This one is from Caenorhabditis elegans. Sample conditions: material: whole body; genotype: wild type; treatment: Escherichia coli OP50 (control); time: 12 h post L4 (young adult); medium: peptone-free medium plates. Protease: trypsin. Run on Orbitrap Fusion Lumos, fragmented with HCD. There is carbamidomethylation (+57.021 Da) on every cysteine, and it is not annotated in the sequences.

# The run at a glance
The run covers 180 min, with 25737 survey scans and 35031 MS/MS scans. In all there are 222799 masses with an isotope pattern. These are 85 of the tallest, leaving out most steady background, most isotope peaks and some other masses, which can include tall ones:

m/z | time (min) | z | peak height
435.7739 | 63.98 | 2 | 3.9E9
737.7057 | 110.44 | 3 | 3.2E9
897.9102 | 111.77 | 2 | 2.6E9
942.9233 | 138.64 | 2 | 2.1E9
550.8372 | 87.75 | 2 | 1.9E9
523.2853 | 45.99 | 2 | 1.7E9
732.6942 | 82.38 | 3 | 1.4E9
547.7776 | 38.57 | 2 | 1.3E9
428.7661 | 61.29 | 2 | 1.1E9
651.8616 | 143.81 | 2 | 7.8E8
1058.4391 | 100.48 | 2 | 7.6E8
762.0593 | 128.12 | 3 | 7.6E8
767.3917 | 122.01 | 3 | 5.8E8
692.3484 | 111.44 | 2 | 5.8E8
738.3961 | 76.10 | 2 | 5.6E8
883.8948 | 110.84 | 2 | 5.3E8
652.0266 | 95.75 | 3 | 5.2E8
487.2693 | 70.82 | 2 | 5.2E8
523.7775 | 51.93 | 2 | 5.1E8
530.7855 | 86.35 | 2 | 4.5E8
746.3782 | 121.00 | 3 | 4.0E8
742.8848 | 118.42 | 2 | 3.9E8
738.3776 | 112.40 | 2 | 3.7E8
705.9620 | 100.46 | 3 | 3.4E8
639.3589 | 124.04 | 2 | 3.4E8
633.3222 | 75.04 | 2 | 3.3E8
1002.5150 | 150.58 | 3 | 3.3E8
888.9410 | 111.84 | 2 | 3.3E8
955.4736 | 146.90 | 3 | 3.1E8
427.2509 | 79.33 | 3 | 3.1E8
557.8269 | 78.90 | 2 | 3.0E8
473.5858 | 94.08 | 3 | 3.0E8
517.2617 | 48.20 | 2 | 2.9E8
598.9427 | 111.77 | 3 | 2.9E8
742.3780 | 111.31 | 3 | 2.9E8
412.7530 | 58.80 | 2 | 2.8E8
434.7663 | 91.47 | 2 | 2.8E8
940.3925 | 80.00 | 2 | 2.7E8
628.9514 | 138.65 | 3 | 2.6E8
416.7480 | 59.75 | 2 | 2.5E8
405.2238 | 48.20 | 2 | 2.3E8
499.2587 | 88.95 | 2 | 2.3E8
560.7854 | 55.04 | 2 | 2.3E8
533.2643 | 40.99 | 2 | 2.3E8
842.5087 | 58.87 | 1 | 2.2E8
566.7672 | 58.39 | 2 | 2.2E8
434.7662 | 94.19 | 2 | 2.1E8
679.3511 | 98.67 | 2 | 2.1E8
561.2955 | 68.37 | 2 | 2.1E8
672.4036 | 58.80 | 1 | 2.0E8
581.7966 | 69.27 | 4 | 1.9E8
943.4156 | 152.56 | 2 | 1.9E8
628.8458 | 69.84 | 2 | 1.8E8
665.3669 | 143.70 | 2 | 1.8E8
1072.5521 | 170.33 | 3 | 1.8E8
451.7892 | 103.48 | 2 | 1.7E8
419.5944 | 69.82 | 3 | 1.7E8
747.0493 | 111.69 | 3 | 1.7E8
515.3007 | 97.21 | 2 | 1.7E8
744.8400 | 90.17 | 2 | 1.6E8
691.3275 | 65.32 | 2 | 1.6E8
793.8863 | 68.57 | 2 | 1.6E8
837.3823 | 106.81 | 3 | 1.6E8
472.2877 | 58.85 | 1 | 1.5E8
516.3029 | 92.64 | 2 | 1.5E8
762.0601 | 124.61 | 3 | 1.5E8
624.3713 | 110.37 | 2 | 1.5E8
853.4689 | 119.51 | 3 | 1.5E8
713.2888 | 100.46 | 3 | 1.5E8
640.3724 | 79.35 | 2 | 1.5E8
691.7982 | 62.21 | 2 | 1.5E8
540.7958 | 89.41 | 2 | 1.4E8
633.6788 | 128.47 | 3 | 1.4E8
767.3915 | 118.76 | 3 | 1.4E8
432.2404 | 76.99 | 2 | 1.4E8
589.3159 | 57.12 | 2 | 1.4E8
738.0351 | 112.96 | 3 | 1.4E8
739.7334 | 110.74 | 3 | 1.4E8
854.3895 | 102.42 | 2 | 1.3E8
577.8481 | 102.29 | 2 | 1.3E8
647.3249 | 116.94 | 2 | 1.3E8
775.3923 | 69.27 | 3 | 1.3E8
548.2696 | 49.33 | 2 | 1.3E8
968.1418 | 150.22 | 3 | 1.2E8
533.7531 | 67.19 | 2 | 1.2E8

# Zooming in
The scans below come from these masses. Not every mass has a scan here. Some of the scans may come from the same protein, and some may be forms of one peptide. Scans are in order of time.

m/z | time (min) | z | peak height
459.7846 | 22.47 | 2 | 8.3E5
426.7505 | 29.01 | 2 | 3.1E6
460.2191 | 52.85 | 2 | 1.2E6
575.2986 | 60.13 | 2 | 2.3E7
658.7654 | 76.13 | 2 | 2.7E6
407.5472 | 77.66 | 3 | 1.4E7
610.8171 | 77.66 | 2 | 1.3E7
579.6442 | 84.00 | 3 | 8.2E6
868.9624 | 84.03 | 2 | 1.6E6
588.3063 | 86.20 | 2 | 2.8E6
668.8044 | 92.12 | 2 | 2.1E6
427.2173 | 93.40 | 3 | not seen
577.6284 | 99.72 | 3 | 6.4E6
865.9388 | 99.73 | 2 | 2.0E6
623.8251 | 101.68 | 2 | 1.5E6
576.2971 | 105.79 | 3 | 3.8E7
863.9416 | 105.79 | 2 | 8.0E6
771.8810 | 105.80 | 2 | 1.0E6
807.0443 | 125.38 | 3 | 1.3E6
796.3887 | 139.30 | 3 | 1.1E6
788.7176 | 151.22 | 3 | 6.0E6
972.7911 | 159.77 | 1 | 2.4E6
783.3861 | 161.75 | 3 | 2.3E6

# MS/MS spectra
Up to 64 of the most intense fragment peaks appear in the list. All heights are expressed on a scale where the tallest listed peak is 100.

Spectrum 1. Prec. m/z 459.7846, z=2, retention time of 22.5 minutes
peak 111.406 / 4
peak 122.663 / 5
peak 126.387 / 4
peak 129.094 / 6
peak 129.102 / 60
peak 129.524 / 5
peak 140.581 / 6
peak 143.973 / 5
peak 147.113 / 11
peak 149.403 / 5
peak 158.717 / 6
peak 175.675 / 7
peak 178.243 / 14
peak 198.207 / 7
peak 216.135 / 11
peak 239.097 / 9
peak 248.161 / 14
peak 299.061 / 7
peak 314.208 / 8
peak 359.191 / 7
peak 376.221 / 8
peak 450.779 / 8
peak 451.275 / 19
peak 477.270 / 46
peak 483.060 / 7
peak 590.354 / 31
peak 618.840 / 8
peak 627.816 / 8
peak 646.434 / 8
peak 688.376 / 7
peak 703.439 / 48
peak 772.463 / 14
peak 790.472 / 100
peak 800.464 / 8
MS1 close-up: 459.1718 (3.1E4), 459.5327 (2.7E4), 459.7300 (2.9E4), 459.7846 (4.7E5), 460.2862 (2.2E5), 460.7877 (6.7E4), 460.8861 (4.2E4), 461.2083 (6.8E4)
Possible peptides:
1. KSLITQTK: 99%
Peak annotations:
790.472: y7
129.102: y1-H2O
703.439: y6
477.270: y4
590.354: y5
451.275: prec-NH3^2+
772.463: b7
248.161: y2
147.113: y1
216.135: b2
450.779: prec-H2O^2+
314.208: int SLI
376.221: y3
359.191: y3-NH3

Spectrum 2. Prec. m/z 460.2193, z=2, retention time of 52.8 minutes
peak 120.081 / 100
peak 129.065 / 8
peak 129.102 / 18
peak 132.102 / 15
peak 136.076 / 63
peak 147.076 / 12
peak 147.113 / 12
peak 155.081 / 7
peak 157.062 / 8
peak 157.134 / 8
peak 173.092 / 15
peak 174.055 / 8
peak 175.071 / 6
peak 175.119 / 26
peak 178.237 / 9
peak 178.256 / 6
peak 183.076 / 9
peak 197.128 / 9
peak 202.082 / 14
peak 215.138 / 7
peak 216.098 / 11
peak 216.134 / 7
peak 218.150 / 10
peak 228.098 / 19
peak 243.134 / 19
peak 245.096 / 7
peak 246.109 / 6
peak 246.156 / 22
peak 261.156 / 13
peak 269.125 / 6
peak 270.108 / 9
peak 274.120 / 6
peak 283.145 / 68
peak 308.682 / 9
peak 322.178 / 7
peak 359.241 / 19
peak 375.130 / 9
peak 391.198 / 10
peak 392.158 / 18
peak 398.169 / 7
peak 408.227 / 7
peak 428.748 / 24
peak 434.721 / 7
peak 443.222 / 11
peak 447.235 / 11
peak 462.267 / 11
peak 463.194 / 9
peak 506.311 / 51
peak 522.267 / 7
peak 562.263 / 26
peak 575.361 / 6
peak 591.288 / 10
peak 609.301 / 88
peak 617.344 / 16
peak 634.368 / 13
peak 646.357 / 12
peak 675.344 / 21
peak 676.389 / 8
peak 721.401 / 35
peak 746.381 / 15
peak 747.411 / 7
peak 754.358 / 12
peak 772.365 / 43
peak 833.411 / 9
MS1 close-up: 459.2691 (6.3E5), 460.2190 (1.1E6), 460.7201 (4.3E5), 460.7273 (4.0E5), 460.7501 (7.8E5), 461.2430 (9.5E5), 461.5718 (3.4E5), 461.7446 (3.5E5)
Possible peptides:
1. FYSNW[Trp->Kynurenin]AK: 90%
Peak annotations:
120.081: imm F
609.301: y5
283.145: a2
136.076: imm Y
772.365: y6
129.102: y1-H2O
392.158: int SNW[Trp->Kynurenin]
754.358: y6-H2O
147.113: y1
218.150: y2
591.288: y5-H2O
391.198: y3-NH3
463.194: int SNW[Trp->Kynurenin]A
408.227: y3
522.267: y4
398.169: b3

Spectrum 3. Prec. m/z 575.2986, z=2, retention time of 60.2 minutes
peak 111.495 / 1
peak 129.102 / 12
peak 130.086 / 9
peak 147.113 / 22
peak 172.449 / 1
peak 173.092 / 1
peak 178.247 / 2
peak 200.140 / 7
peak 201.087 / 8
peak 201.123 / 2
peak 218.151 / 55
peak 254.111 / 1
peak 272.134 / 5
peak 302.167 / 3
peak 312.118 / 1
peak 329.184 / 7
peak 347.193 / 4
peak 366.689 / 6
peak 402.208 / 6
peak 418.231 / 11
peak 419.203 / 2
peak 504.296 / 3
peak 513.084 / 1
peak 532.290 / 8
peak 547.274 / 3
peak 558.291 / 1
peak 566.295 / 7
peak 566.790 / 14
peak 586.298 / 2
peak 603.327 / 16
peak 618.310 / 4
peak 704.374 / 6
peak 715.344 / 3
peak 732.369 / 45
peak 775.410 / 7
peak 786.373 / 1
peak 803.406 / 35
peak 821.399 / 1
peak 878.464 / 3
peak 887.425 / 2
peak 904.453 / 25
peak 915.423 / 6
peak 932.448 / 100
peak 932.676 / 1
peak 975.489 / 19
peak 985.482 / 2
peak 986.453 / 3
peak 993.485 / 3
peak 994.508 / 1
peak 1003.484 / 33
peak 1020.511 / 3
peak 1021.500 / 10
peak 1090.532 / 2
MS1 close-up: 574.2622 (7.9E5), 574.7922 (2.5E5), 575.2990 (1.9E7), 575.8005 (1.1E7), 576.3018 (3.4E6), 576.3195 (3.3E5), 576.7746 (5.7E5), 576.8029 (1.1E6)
Possible peptides:
1. RDFLAEAEAK: 99%
Peak annotations:
932.448: b8
218.151: y2
732.369: b6
803.406: b7
1003.484: b9
904.453: a8
147.113: y1
975.489: y9-H2O
603.327: b5
566.790: prec-NH3^2+
129.102: y1-H2O
418.231: y4
130.086: y1-NH3
532.290: b4
201.087: int AE
329.184: y3-H2O
200.140: y2-H2O
775.410: a7
566.295: prec-H2O^2+
402.208: b7^2+
704.374: a6
915.423: b8-NH3
366.689: b6^2+
272.134: b2
347.193: y3
618.310: y6
993.485: y9
547.274: y5
878.464: y8
986.453: b9-NH3
302.167: b5^2+
504.296: a4
715.344: b6-NH3
201.123: y2-NH3
586.298: b5-NH3
985.482: b9-H2O
419.203: b3
173.092: int AE-CO
786.373: b7-NH3

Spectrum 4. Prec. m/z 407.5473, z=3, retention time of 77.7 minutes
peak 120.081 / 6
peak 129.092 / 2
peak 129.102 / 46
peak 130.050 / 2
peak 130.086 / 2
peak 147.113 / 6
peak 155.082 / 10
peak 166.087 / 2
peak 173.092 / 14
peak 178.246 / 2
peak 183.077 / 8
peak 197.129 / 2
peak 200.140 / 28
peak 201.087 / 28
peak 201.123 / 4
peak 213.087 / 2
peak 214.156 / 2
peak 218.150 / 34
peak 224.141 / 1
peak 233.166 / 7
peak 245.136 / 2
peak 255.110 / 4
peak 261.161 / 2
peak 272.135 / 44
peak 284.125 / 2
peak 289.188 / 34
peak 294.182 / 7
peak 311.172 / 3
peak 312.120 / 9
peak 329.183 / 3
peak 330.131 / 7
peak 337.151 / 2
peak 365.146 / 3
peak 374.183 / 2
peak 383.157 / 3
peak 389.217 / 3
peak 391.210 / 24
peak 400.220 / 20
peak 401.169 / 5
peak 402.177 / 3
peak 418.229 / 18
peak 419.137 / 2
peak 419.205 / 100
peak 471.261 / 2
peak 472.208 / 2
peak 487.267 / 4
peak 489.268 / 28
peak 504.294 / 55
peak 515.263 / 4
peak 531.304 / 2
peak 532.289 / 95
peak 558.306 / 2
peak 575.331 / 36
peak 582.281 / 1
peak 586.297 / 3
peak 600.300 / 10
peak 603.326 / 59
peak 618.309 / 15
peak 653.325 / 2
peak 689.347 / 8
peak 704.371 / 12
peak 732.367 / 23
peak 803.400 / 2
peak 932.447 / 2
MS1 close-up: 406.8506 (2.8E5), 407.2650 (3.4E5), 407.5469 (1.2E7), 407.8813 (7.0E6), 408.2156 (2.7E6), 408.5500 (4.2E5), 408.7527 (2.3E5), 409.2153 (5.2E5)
Relative to scan 3, the neutral mass is about 71.04 Da heavier. The peaks in common include scan 3's b2, b3, b4, b5, b6, b7 and b8. Shifted by that mass: scan 3's y1 to 218.150 (y2 here), y2 to 289.188 (y3 here), y3 to 418.229 (y4 here), y4 to 489.268 (y5 here), y5 to 618.309 (y6 here).
Possible peptides:
1. RDFLAEAEAKA: 99%
Peak annotations:
419.205: b3
532.289: b4
603.326: b5
504.294: a4
272.135: b2
575.331: a5
289.188: y3
218.150: y2
201.087: int AE
489.268: y5
200.140: y2-H2O
391.210: a3
732.367: b6
400.220: y4-H2O
418.229: y4
618.309: y6
173.092: int AE-CO
704.371: a6
600.300: y6-H2O
312.120: int EAE-H2O
689.347: y7
183.077: int AE-H2O
233.166: int FL-CO
330.131: int EAE
120.081: imm F
401.169: int AEAE
255.110: b2-NH3
201.123: y2-NH3
515.263: b4-NH3
329.183: int EAK
311.172: int EAK-H2O
402.177: b3-NH3
586.297: b5-NH3
245.136: y5^2+
932.447: b8
261.161: int FL
803.400: b7
471.261: y5-H2O

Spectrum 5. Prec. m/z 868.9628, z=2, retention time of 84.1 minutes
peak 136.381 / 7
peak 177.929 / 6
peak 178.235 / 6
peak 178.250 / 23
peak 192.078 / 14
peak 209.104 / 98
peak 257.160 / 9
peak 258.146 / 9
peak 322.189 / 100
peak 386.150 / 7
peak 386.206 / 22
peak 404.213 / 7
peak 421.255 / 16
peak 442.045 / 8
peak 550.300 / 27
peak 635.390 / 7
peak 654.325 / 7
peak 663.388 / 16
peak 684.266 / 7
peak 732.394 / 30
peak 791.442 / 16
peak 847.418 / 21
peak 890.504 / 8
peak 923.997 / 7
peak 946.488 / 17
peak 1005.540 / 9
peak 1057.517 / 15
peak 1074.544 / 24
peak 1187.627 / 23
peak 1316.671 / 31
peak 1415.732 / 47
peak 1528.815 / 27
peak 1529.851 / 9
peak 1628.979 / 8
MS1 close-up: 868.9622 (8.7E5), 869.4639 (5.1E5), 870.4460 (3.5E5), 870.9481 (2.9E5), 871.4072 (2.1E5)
Possible peptides:
1. AHLVEIQVN[Deamidated]GGTIEQK: 99%
Peak annotations:
322.189: b3
209.104: b2
1415.732: y13
1316.671: y12
732.394: y7
550.300: b5
1528.815: y14
1074.544: y10
1187.627: y11
386.206: y3-H2O
847.418: y8
946.488: y9
663.388: b6
791.442: b7
421.255: b4
1057.517: y10-NH3
1005.540: b9
257.160: y2-H2O
258.146: y2-NH3
890.504: b8
635.390: a6
404.213: y3

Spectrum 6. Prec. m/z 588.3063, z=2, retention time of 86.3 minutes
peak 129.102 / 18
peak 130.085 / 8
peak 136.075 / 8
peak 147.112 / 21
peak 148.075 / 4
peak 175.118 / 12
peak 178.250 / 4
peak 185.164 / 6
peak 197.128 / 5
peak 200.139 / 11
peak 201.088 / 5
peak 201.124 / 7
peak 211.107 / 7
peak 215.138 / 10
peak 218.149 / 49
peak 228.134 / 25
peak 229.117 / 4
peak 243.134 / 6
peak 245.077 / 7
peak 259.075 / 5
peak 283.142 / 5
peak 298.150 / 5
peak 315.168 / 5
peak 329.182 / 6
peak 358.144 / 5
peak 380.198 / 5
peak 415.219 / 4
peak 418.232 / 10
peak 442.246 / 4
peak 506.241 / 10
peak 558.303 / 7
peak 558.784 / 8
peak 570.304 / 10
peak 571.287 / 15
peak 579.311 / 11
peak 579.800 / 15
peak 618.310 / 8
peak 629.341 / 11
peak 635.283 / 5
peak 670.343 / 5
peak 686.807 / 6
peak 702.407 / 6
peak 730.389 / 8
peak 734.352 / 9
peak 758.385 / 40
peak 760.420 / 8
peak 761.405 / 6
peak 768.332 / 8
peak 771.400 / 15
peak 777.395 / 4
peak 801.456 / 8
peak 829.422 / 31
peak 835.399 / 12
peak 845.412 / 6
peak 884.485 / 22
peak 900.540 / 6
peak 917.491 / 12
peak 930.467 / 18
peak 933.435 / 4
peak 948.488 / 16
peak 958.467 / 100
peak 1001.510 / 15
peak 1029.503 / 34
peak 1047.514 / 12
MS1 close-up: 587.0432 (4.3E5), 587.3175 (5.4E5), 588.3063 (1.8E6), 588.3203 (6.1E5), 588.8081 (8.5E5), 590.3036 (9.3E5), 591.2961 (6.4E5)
Relative to scan 3, the neutral mass is about 26.02 Da heavier. Recurring here: scan 3's y1, y2, y4 and y6. Shifted by that mass, divided by the ion's charge: scan 3's b2 to 298.150, b4 to 558.303, b5 to 629.341, b5^2+ to 315.168, b6 to 758.385.
Possible peptides:
1. [Delta:H(2)C(2)]-RDFLAEAEAK: 75%
Peak annotations:
958.467: b8
218.149: y2
758.385: b6
1029.503: b9
829.422: b7
147.112: y1
930.467: a8
129.102: y1-H2O
579.800: prec-NH3^2+
1001.510: a9
579.311: prec-H2O^2+
200.139: y2-H2O
629.341: b5
418.232: y4
506.241: b9-H2O^2+
618.310: y6
130.085: y1-NH3
730.389: a6
558.303: b4
201.124: y2-NH3
329.182: y3-H2O
298.150: b2
315.168: b5^2+
201.088: int AE
415.219: b7^2+

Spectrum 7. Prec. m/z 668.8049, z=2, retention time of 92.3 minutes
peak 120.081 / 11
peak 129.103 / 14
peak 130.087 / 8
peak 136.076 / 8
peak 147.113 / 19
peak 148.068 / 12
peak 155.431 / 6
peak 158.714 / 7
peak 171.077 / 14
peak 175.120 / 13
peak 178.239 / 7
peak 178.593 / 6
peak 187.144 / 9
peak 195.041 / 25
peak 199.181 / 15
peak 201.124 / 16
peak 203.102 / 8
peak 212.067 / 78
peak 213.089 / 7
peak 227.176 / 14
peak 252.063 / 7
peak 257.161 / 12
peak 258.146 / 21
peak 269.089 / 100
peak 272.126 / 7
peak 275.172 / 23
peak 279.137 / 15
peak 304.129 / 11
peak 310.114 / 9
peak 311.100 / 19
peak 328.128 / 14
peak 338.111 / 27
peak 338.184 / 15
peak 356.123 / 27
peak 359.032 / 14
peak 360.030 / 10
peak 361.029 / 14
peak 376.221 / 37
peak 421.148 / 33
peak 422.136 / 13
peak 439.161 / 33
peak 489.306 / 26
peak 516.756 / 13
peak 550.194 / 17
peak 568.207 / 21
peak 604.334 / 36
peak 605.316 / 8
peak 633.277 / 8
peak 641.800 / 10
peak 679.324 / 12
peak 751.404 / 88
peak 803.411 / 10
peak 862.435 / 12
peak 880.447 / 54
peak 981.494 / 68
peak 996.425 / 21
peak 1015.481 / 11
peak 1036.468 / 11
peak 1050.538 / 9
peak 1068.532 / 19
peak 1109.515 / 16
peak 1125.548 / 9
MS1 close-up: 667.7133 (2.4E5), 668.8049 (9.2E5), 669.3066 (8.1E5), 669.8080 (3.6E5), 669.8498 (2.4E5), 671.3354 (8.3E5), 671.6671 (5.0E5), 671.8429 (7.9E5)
Possible peptides:
1. N[Ammonia-loss]NGSTEFDLTQK: 35%
2. NN[Ammonia-loss]GSTEFDLTQK: 35%
The site of the modification is ambiguous.
Peak annotations (first sequence):
269.089: b3
751.404: y6
212.067: b2
981.494: y8
880.447: y7
376.221: y3
604.334: y5
439.161: b5-H2O
338.111: b4-H2O
356.123: b4
489.306: y4
195.041: b2-NH3
275.172: y2
258.146: y2-NH3
568.207: b6-H2O
147.113: y1
1068.532: y9
129.103: y1-H2O
328.128: a4
257.161: y2-H2O
862.435: y7-H2O
120.081: imm F
1125.548: y10
130.087: y1-NH3
252.063: b3-NH3

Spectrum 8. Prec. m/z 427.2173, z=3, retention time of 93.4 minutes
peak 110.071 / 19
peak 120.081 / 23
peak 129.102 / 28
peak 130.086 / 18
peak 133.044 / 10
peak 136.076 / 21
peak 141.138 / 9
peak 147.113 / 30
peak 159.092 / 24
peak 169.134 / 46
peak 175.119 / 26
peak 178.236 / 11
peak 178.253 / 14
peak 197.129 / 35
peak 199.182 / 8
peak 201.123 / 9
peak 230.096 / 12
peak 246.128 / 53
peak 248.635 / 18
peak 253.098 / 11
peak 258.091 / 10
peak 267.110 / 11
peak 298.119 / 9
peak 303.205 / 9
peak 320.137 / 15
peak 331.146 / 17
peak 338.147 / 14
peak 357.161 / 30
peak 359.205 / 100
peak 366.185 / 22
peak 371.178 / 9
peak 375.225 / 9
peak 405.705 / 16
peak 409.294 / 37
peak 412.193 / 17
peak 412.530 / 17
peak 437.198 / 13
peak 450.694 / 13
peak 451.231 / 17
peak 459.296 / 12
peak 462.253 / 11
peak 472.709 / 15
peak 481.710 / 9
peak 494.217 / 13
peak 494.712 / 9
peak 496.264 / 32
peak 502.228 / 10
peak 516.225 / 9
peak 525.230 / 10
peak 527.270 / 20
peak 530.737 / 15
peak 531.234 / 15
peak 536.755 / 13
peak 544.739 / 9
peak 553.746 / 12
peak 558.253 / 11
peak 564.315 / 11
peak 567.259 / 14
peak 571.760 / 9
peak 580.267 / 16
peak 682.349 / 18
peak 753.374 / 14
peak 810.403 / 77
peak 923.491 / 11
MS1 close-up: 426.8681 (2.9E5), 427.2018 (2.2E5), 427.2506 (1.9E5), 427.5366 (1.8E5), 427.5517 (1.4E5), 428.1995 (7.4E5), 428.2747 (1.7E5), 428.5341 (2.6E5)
Possible peptides:
1. [Delta:H(2)C(2)]-VACIGAWHPSR: 85%
Peak annotations:
359.205: y3
810.403: y7
169.134: a2
197.129: b2
496.264: y4
357.161: b3
175.119: y1
159.092: imm W
527.270: b5
110.071: imm H
682.349: y5
248.635: y4^2+
331.146: int CIG
405.705: y7^2+
753.374: y6
923.491: y8
462.253: y8^2+
133.044: imm C(cam)

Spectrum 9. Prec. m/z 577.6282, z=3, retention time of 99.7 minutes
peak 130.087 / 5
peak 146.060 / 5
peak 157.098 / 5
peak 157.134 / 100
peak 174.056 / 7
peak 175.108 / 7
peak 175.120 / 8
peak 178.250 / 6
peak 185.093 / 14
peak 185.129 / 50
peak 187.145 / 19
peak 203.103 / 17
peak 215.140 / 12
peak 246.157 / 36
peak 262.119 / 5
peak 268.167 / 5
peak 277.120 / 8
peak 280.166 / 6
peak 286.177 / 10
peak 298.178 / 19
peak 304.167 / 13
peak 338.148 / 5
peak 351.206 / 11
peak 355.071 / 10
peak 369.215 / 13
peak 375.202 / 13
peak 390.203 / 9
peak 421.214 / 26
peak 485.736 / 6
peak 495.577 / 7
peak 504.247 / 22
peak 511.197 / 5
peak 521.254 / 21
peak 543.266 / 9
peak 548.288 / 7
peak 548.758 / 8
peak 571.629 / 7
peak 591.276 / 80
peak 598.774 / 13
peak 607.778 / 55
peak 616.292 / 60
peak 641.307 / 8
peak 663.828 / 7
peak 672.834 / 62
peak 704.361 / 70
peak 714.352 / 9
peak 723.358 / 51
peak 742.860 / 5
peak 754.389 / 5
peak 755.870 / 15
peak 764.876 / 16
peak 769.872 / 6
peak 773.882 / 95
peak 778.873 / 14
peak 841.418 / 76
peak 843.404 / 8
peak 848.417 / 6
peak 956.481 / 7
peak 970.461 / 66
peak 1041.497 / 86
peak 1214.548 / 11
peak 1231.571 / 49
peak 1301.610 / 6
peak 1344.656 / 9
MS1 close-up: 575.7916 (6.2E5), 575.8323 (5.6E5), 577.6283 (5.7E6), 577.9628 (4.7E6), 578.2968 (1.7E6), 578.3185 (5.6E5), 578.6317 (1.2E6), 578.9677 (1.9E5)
Possible peptides:
1. ALTTIW[Trp->Kynurenin]AEHLSEEAR: 90%
Peak annotations:
157.134: a2
773.882: y13^2+
1041.497: y9
591.276: y5
841.418: y7
704.361: y6
970.461: y8
672.834: y11^2+
616.292: y10^2+
607.778: y10-NH3^2+
723.358: y12^2+
185.129: b2
1231.571: y10
246.157: y2
421.214: y7^2+
504.247: y4
521.254: y9^2+
187.145: int LT-CO
203.103: int TT
764.876: y13-H2O^2+
185.093: int TT-H2O
304.167: int IW[Trp->Kynurenin]
369.215: b4-H2O
375.202: y3
215.140: int LT
1214.548: y10-NH3
286.177: b3
1344.656: y11
714.352: y12-H2O^2+
175.120: y1
663.828: y11-H2O^2+
175.108: int TT-CO
571.629: prec-H2O^3+
485.736: y8^2+
268.167: b3-H2O
338.148: int AEH
262.119: int W[Trp->Kynurenin]A

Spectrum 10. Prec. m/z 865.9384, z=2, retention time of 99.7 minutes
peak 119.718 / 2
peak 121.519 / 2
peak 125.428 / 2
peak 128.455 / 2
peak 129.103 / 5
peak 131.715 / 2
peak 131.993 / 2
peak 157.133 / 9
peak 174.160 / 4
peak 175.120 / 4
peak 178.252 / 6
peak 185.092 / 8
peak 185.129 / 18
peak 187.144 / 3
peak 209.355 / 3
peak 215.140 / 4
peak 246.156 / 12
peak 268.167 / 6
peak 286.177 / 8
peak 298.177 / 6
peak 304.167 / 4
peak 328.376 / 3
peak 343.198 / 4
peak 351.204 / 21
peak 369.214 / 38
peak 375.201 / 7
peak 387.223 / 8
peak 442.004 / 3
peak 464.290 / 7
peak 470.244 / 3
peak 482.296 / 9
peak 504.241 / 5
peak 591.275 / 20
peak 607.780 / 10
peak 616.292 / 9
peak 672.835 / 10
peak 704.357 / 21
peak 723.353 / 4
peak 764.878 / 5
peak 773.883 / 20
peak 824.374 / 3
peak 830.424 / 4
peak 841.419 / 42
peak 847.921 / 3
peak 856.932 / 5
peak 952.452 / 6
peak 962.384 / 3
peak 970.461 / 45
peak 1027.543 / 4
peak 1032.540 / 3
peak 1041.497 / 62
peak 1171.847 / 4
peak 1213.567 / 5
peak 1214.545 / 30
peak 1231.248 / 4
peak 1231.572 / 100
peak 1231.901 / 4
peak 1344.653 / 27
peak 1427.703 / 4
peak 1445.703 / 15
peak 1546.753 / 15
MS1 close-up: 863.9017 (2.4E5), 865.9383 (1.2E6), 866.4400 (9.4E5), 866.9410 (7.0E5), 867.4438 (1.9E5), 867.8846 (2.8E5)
Same neutral mass as scan 9, at another charge and at about the same time. The peaks in common include that scan's y8, y9, y10, y10^2+, y11, y11^2+, y12^2+ and y13^2+.
Possible peptides:
1. ALTTIW[Trp->Kynurenin]AEHLSEEAR: 90%
Peak annotations:
1231.572: y10
1041.497: y9
970.461: y8
841.419: y7
369.214: b4-H2O
1214.545: y10-NH3
1344.653: y11
704.357: y6
591.275: y5
773.883: y13^2+
185.129: b2
1445.703: y12
1546.753: y13
246.156: y2
607.780: y10-NH3^2+
672.835: y11^2+
482.296: b5-H2O
157.133: a2
616.292: y10^2+
387.223: b4
286.177: b3
375.201: y3
268.167: b3-H2O
952.452: y8-H2O
856.932: prec-H2O^2+
764.878: y13-H2O^2+
504.241: y4
1213.567: y10-H2O
215.140: int LT
304.167: int IW[Trp->Kynurenin]
175.120: y1
723.353: y12^2+
830.424: y14^2+
1427.703: y12-H2O
187.144: int LT-CO

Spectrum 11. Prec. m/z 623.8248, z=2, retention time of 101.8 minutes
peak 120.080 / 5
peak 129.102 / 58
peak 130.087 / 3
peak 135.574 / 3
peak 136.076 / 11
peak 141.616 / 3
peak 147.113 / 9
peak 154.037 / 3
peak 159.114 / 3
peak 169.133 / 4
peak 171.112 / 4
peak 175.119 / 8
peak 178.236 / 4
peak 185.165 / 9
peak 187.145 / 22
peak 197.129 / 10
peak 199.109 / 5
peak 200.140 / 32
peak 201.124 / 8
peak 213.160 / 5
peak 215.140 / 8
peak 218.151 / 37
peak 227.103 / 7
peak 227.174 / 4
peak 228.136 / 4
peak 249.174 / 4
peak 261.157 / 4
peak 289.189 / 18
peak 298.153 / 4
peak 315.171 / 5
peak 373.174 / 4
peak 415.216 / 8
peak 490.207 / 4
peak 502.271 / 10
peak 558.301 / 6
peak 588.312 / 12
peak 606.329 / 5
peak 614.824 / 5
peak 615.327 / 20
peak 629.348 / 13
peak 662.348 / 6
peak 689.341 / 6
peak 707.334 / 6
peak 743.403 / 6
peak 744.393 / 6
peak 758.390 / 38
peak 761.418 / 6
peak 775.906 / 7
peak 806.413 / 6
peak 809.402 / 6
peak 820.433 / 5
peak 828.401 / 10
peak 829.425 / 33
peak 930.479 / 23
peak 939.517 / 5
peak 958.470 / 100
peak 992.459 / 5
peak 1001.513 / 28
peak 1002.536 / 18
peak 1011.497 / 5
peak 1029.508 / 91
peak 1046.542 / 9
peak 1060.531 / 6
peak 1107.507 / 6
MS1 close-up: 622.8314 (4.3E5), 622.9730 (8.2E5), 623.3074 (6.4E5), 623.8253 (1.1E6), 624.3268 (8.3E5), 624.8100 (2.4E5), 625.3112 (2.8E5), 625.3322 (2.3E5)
Against scan 4, this peptide measures about 26.01 Da heavier. Shared peaks include scan 4's y2 and y3. Moved by the same mass: that scan's b2 to 298.153, b4 to 558.301, b5 to 629.348, b6 to 758.390, b7 to 829.425.
Possible peptides:
1. [Delta:H(2)C(2)]-RDFLAEAEAKA: 75%
Peak annotations:
958.470: b8
1029.508: b9
758.390: b6
218.151: y2
829.425: b7
200.140: y2-H2O
1001.513: a9
930.479: a8
289.189: y3
629.348: b5
201.124: y2-NH3
415.216: b7^2+
558.301: b4
315.171: b5^2+
120.080: imm F
1011.497: b9-H2O
614.824: prec-H2O^2+
298.153: b2

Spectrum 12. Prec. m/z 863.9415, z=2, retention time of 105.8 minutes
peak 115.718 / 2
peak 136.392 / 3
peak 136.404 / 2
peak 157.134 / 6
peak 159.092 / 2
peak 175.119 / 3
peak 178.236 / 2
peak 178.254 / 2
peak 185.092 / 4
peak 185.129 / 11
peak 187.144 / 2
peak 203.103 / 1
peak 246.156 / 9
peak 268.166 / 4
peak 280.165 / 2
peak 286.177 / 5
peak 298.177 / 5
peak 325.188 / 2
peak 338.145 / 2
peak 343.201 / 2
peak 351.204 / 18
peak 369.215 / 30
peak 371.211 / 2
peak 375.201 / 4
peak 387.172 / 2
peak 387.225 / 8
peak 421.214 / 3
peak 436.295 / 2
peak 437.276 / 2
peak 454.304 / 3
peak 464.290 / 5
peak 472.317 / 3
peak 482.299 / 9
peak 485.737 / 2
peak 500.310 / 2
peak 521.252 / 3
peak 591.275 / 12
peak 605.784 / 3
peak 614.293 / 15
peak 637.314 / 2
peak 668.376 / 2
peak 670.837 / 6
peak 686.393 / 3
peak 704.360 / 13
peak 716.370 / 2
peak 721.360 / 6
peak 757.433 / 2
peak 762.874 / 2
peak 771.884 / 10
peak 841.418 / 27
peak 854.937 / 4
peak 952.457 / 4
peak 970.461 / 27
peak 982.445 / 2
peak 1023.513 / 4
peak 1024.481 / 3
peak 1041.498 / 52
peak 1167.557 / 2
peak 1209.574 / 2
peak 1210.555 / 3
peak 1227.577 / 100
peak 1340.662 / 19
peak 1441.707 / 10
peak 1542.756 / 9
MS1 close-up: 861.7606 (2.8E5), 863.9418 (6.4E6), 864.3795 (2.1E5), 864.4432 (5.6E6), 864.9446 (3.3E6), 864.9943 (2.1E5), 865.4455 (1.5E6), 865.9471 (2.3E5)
Relative to scan 10, this peptide measures about 3.99 Da lighter. Recurring here: scan 10's y1, y2, y3, y5, y6, y7, y8 and y9. Shifted by that mass, divided by the ion's charge: scan 10's y10 to 1227.577, y10^2+ to 614.293, y11 to 1340.662, y11^2+ to 670.837, y12 to 1441.707.
Possible peptides:
1. ALTTIWAEHLSEEAR: 99%
Peak annotations:
1227.577: y10
1041.498: y9
369.215: b4-H2O
970.461: y8
841.418: y7
1340.662: y11
614.293: y10^2+
704.360: y6
591.275: y5
185.129: b2
771.884: y13^2+
1441.707: y12
246.156: y2
482.299: b5-H2O
1542.756: y13
387.225: b4
721.360: y12^2+
670.837: y11^2+
157.134: a2
286.177: b3
268.166: b3-H2O
375.201: y3
185.092: int TT-H2O
854.937: prec-H2O^2+
952.457: y8-H2O
1210.555: y10-NH3
472.317: a5
175.119: y1
605.784: y10-NH3^2+
1024.481: y9-NH3
686.393: b6
421.214: y7^2+
521.252: y9^2+
500.310: b5
757.433: b7
1209.574: y10-H2O
762.874: y13-H2O^2+
338.145: int AEH
668.376: b6-H2O
371.211: int IWA
159.092: imm W
485.737: y8^2+
203.103: int TT

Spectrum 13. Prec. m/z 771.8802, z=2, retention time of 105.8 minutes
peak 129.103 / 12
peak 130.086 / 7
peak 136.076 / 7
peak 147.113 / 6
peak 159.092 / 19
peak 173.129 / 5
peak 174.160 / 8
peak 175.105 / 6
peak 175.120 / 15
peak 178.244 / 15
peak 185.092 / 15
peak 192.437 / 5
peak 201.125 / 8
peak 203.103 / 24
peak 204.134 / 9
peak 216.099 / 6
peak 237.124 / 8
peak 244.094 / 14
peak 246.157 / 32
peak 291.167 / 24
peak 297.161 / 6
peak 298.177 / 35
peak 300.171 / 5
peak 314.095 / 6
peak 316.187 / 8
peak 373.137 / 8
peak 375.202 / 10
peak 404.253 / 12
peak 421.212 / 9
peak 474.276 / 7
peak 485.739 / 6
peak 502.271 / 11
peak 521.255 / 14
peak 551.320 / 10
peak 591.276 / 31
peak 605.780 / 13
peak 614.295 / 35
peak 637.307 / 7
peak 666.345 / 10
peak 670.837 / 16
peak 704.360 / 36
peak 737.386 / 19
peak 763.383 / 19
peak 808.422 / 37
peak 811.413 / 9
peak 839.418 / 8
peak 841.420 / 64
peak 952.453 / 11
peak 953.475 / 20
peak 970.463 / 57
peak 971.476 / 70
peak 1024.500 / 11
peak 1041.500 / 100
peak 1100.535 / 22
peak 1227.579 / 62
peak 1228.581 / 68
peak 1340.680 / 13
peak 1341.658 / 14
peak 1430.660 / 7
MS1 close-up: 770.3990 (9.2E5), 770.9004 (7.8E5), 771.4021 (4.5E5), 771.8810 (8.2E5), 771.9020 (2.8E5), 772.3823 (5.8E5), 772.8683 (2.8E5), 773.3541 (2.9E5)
Relative to scan 12, the neutral mass is about 184.12 Da lighter. The two peak together, so the shorter may have broken off the longer in the ion source. The peaks in common include scan 12's y8, y8^2+, y9, y9^2+, y10, y10^2+, y11 and y11^2+. Shifted by that mass: scan 12's b4 to 203.103 (b2 here), b5 to 316.187 (b3 here), b6 to 502.271 (b4 here).
Possible peptides:
1. TTIWAEHLSEEAR: 99%
Peak annotations:
1041.500: y9
1228.581: y10 isotope
841.420: y7
1227.579: y10
970.463: y8
704.360: y6
298.177: b3-H2O
614.295: y10^2+
246.157: y2
591.276: y5
203.103: b2
159.092: imm W
670.837: y11^2+
185.092: b2-H2O
175.120: y1
521.255: y9^2+
605.780: y10-NH3^2+
1340.680: y11
952.453: y8-H2O
502.271: b4
375.202: y3
421.212: y7^2+
811.413: a7
316.187: b3
201.125: int LS
839.418: b7
474.276: a4
175.105: a2
485.739: y8^2+
300.171: int IW
173.129: int LS-CO

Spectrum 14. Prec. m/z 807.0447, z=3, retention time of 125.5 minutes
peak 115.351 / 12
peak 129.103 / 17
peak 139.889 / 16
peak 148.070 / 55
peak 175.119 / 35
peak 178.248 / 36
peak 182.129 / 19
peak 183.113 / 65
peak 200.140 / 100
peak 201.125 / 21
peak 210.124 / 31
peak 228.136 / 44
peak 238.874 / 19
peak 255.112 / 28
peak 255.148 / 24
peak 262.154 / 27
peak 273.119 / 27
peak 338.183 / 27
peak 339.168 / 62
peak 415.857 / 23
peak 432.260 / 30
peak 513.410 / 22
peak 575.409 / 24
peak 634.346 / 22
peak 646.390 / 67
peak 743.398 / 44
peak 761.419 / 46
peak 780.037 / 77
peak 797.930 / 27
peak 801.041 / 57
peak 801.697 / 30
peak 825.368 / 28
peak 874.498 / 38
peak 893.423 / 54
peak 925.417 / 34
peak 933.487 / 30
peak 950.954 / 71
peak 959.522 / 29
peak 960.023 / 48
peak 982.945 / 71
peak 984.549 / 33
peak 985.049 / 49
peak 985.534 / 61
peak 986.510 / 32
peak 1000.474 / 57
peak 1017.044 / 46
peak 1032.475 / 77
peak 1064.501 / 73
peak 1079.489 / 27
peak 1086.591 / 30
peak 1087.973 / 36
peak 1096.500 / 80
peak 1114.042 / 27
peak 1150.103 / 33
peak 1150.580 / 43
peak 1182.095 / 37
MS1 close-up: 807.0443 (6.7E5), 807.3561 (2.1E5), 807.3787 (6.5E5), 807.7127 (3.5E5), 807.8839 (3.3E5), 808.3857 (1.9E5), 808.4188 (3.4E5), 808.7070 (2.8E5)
Possible peptides:
1. QVQVDTVFAQDEM[Oxidation]IDTIGVTR with a potassium ion in place of a proton (+37.956 Da); the site is not settled: 90%
Peak annotations:
200.140: a2
1096.500: y19^2+
1032.475: y18^2+
1064.501: y19-CH4SO^2+
982.945: y17^2+
646.390: y6
183.113: int TV-H2O
339.168: b3-NH3
1000.474: y18-CH4SO^2+
801.041: prec-H2O^3+
893.423: y16-CH4SO^2+
761.419: y7
228.136: b2
743.398: y7-H2O
1150.580: y10
874.498: y8
1087.973: y19-NH3^2+
175.119: y1
925.417: y16^2+
210.124: b2-H2O
432.260: y4
825.368: y14^2+
338.183: b3-H2O
201.125: int TV

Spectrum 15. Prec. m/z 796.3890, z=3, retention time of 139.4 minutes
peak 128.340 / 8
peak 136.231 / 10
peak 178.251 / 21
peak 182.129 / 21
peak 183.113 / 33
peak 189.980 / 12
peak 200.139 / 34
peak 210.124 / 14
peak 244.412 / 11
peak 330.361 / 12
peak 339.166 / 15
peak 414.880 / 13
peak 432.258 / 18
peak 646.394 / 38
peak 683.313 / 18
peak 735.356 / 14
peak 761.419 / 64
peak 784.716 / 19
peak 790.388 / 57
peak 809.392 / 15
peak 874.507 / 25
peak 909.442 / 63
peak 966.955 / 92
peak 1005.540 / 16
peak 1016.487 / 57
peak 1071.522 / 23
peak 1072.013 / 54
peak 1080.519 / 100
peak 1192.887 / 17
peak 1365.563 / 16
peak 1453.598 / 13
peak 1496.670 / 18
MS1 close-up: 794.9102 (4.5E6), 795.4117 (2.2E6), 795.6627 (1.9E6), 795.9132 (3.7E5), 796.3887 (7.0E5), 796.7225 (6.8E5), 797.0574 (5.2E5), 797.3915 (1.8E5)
Compared with scan 14, the neutral mass is about 31.97 Da lighter. The peaks in common include that scan's y4, y6, y7 and y8. Shifted by that mass, divided by the ion's charge: that scan's y14^2+ to 809.392, y16^2+ to 909.442, y17^2+ to 966.955, y18^2+ to 1016.487, y19^2+ to 1080.519.
Possible peptides:
1. QVQVDTVFAQDEMIDTIGVTR with a sodium ion in place of a proton (+21.982 Da) (unlocalised): 90%
Peak annotations:
1080.519: y19^2+
966.955: y17^2+
761.419: y7
909.442: y16^2+
790.388: prec-H2O^3+
1016.487: y18^2+
1072.013: y19-NH3^2+
646.394: y6
200.139: a2
874.507: y8
1071.522: y19-H2O^2+
432.258: y4
1005.540: y9
339.166: b3-NH3
809.392: y14^2+
210.124: b2-H2O

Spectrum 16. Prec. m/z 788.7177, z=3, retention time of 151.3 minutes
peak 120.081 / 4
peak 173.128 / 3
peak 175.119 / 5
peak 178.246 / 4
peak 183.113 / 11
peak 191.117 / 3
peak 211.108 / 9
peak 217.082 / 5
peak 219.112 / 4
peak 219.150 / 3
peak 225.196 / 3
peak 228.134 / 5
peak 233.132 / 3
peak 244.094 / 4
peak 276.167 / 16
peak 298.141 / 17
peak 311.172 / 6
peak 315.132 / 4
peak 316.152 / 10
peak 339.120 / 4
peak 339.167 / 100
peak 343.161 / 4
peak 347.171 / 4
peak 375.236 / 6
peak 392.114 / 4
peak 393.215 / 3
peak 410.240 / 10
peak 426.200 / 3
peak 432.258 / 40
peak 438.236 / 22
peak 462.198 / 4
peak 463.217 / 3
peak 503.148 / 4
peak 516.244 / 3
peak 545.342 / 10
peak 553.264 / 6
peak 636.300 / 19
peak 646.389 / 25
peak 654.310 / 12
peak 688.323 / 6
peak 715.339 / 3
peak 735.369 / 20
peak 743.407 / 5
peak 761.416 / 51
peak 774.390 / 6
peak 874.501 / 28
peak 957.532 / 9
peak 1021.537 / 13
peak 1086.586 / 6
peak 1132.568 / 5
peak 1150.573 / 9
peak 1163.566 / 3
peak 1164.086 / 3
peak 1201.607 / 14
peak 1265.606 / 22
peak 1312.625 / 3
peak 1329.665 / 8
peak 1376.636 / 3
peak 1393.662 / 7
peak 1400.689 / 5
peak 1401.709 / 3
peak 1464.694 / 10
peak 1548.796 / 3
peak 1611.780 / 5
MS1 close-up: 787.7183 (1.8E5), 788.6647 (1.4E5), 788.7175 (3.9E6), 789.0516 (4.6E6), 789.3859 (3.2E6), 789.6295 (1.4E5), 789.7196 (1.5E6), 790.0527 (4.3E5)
Compared with scan 14, the neutral mass is about 54.98 Da lighter. The peaks in common include scan 14's y1, y4, y6, y7, y8 and y10.
Possible peptides:
1. [Gln->pyro-Glu]-QVQVDTVFAQDEM[Oxidation]IDTIGVTR: 99%
Peak annotations:
339.167: b3
761.416: y7
432.258: y4
874.501: y8
646.389: y6
1265.606: y11
438.236: b4
735.369: b7-H2O
636.300: b6-H2O
298.141: int VDT-H2O
276.167: y2
1201.607: y11-CH4SO
1021.537: y9
654.310: b6
183.113: a2
316.152: int VDT
410.240: a4
1464.694: y13
545.342: y5
957.532: y9-CH4SO
211.108: b2
1150.573: y10
1329.665: y12-CH4SO
1393.662: y12
375.236: y3
553.264: b5
311.172: a3
1086.586: y10-CH4SO
175.119: y1
228.134: int VQ
1611.780: y14
1132.568: y10-H2O
743.407: y7-H2O
217.082: int DT
219.112: int FA
392.114: int DEM[Oxidation]
462.198: int FAQD
343.161: int QVD
347.171: int FAQ
315.132: int AQD
120.081: imm F
244.094: int QD
463.217: int DTVF
1376.636: y12-NH3
191.117: int FA-CO

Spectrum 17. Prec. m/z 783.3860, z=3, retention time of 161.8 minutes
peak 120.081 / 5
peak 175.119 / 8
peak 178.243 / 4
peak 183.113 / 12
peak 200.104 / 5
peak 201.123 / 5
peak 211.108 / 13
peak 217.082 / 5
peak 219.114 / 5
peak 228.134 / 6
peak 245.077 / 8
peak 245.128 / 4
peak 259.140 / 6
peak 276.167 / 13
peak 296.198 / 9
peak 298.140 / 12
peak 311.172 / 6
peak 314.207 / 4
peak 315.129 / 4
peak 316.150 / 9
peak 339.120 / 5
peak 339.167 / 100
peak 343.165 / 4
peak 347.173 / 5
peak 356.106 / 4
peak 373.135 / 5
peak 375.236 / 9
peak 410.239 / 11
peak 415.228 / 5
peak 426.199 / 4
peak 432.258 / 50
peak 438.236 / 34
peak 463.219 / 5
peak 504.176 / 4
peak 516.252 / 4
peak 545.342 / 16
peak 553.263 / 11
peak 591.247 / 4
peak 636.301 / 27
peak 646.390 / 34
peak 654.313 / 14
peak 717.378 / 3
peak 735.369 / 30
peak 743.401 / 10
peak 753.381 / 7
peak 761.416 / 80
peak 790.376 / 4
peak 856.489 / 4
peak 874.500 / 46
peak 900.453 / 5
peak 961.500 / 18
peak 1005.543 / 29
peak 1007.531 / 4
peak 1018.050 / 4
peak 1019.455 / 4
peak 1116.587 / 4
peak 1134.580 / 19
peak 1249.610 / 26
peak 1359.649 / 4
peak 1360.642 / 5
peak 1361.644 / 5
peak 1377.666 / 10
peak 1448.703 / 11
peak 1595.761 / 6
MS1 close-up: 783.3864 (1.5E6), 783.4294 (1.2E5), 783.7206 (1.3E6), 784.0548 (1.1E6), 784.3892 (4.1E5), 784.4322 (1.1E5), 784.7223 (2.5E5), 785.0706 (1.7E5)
Against scan 16, this peptide measures about 16.00 Da lighter. Recurring here: scan 16's y1, y2, y3, y4, y5, y6, y7 and y8. Moved by the same mass: scan 16's y9 to 1005.543, y10 to 1134.580, y11 to 1249.610, y12 to 1377.666, y13 to 1448.703.
Possible peptides:
1. [Gln->pyro-Glu]-QVQVDTVFAQDEMIDTIGVTR: 99%
Peak annotations:
339.167: b3
761.416: y7
432.258: y4
874.500: y8
646.390: y6
438.236: b4
735.369: b7-H2O
1005.543: y9
636.301: b6-H2O
1249.610: y11
1134.580: y10
545.342: y5
654.313: b6
276.167: y2
211.108: b2
298.140: int VDT-H2O
183.113: a2
1448.703: y13
410.239: a4
553.263: b5
1377.666: y12
743.401: y7-H2O
316.150: int VDT
375.236: y3
175.119: y1
245.077: int DE
753.381: b7
311.172: a3
1595.761: y14
228.134: int VQ
259.140: y2-NH3
900.453: b8
201.123: int TV
1361.644: y12-NH3 isotope
415.228: y4-NH3
1360.642: y12-NH3
200.104: int AQ
120.081: imm F
347.173: int FAQ
373.135: int QDE
217.082: int DT
219.114: int FA
463.219: int DTVF
1359.649: y12-H2O
343.165: int QVD
315.129: int AQD
856.489: y8-H2O
504.176: int QDEM

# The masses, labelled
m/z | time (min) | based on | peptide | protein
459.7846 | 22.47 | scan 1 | KSLITQTK | rpl-3
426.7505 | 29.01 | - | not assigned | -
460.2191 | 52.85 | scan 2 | FYSNW[Trp->Kynurenin]AK | rpl-3
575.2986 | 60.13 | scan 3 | RDFLAEAEAK | rpl-3
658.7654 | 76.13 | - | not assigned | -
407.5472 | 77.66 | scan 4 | RDFLAEAEAKA | rpl-3
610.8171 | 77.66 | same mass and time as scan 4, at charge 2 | RDFLAEAEAKA | rpl-3
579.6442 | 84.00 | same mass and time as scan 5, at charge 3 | AHLVEIQVN[Deamidated]GGTIEQK | rpl-3
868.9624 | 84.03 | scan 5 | AHLVEIQVN[Deamidated]GGTIEQK | rpl-3
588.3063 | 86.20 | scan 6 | [Delta:H(2)C(2)]-RDFLAEAEAK (uncertain) | rpl-3, if the peptide is right
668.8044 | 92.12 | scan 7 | N[Ammonia-loss]NGSTEFDLTQK (only a guess) | rpl-3, if the peptide is right
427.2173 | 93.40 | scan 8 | [Delta:H(2)C(2)]-VACIGAWHPSR | rpl-3
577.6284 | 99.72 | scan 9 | ALTTIW[Trp->Kynurenin]AEHLSEEAR | rpl-3
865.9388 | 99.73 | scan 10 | ALTTIW[Trp->Kynurenin]AEHLSEEAR | rpl-3
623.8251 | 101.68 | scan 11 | [Delta:H(2)C(2)]-RDFLAEAEAKA (uncertain) | rpl-3, if the peptide is right
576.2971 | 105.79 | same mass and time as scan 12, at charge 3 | ALTTIWAEHLSEEAR | rpl-3
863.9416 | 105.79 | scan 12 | ALTTIWAEHLSEEAR | rpl-3
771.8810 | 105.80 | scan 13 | TTIWAEHLSEEAR | rpl-3
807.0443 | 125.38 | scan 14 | QVQVDTVFAQDEM[Oxidation]IDTIGVTR, carrying a potassium ion in place of a proton (+37.956 Da) at an undetermined site | rpl-3
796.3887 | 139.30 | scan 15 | QVQVDTVFAQDEMIDTIGVTR + a sodium ion in place of a proton (+21.982 Da) (site open) | rpl-3
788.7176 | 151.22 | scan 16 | [Gln->pyro-Glu]-QVQVDTVFAQDEM[Oxidation]IDTIGVTR | rpl-3
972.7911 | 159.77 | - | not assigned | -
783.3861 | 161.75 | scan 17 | [Gln->pyro-Glu]-QVQVDTVFAQDEMIDTIGVTR | rpl-3

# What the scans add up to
- Scans 1, 2, 3, 4, 5, 8, 9, 10, 12, 13, 14, 15, 16 and 17: 9 peptides of Large ribosomal subunit protein uL3 (rpl-3, P50880). These scans cover residues 101-115, 118-124, 178-193, 204-224, 251-261, 346-353 and 391-401 of its 401 residues. Scans 6, 7 and 11 may belong here too.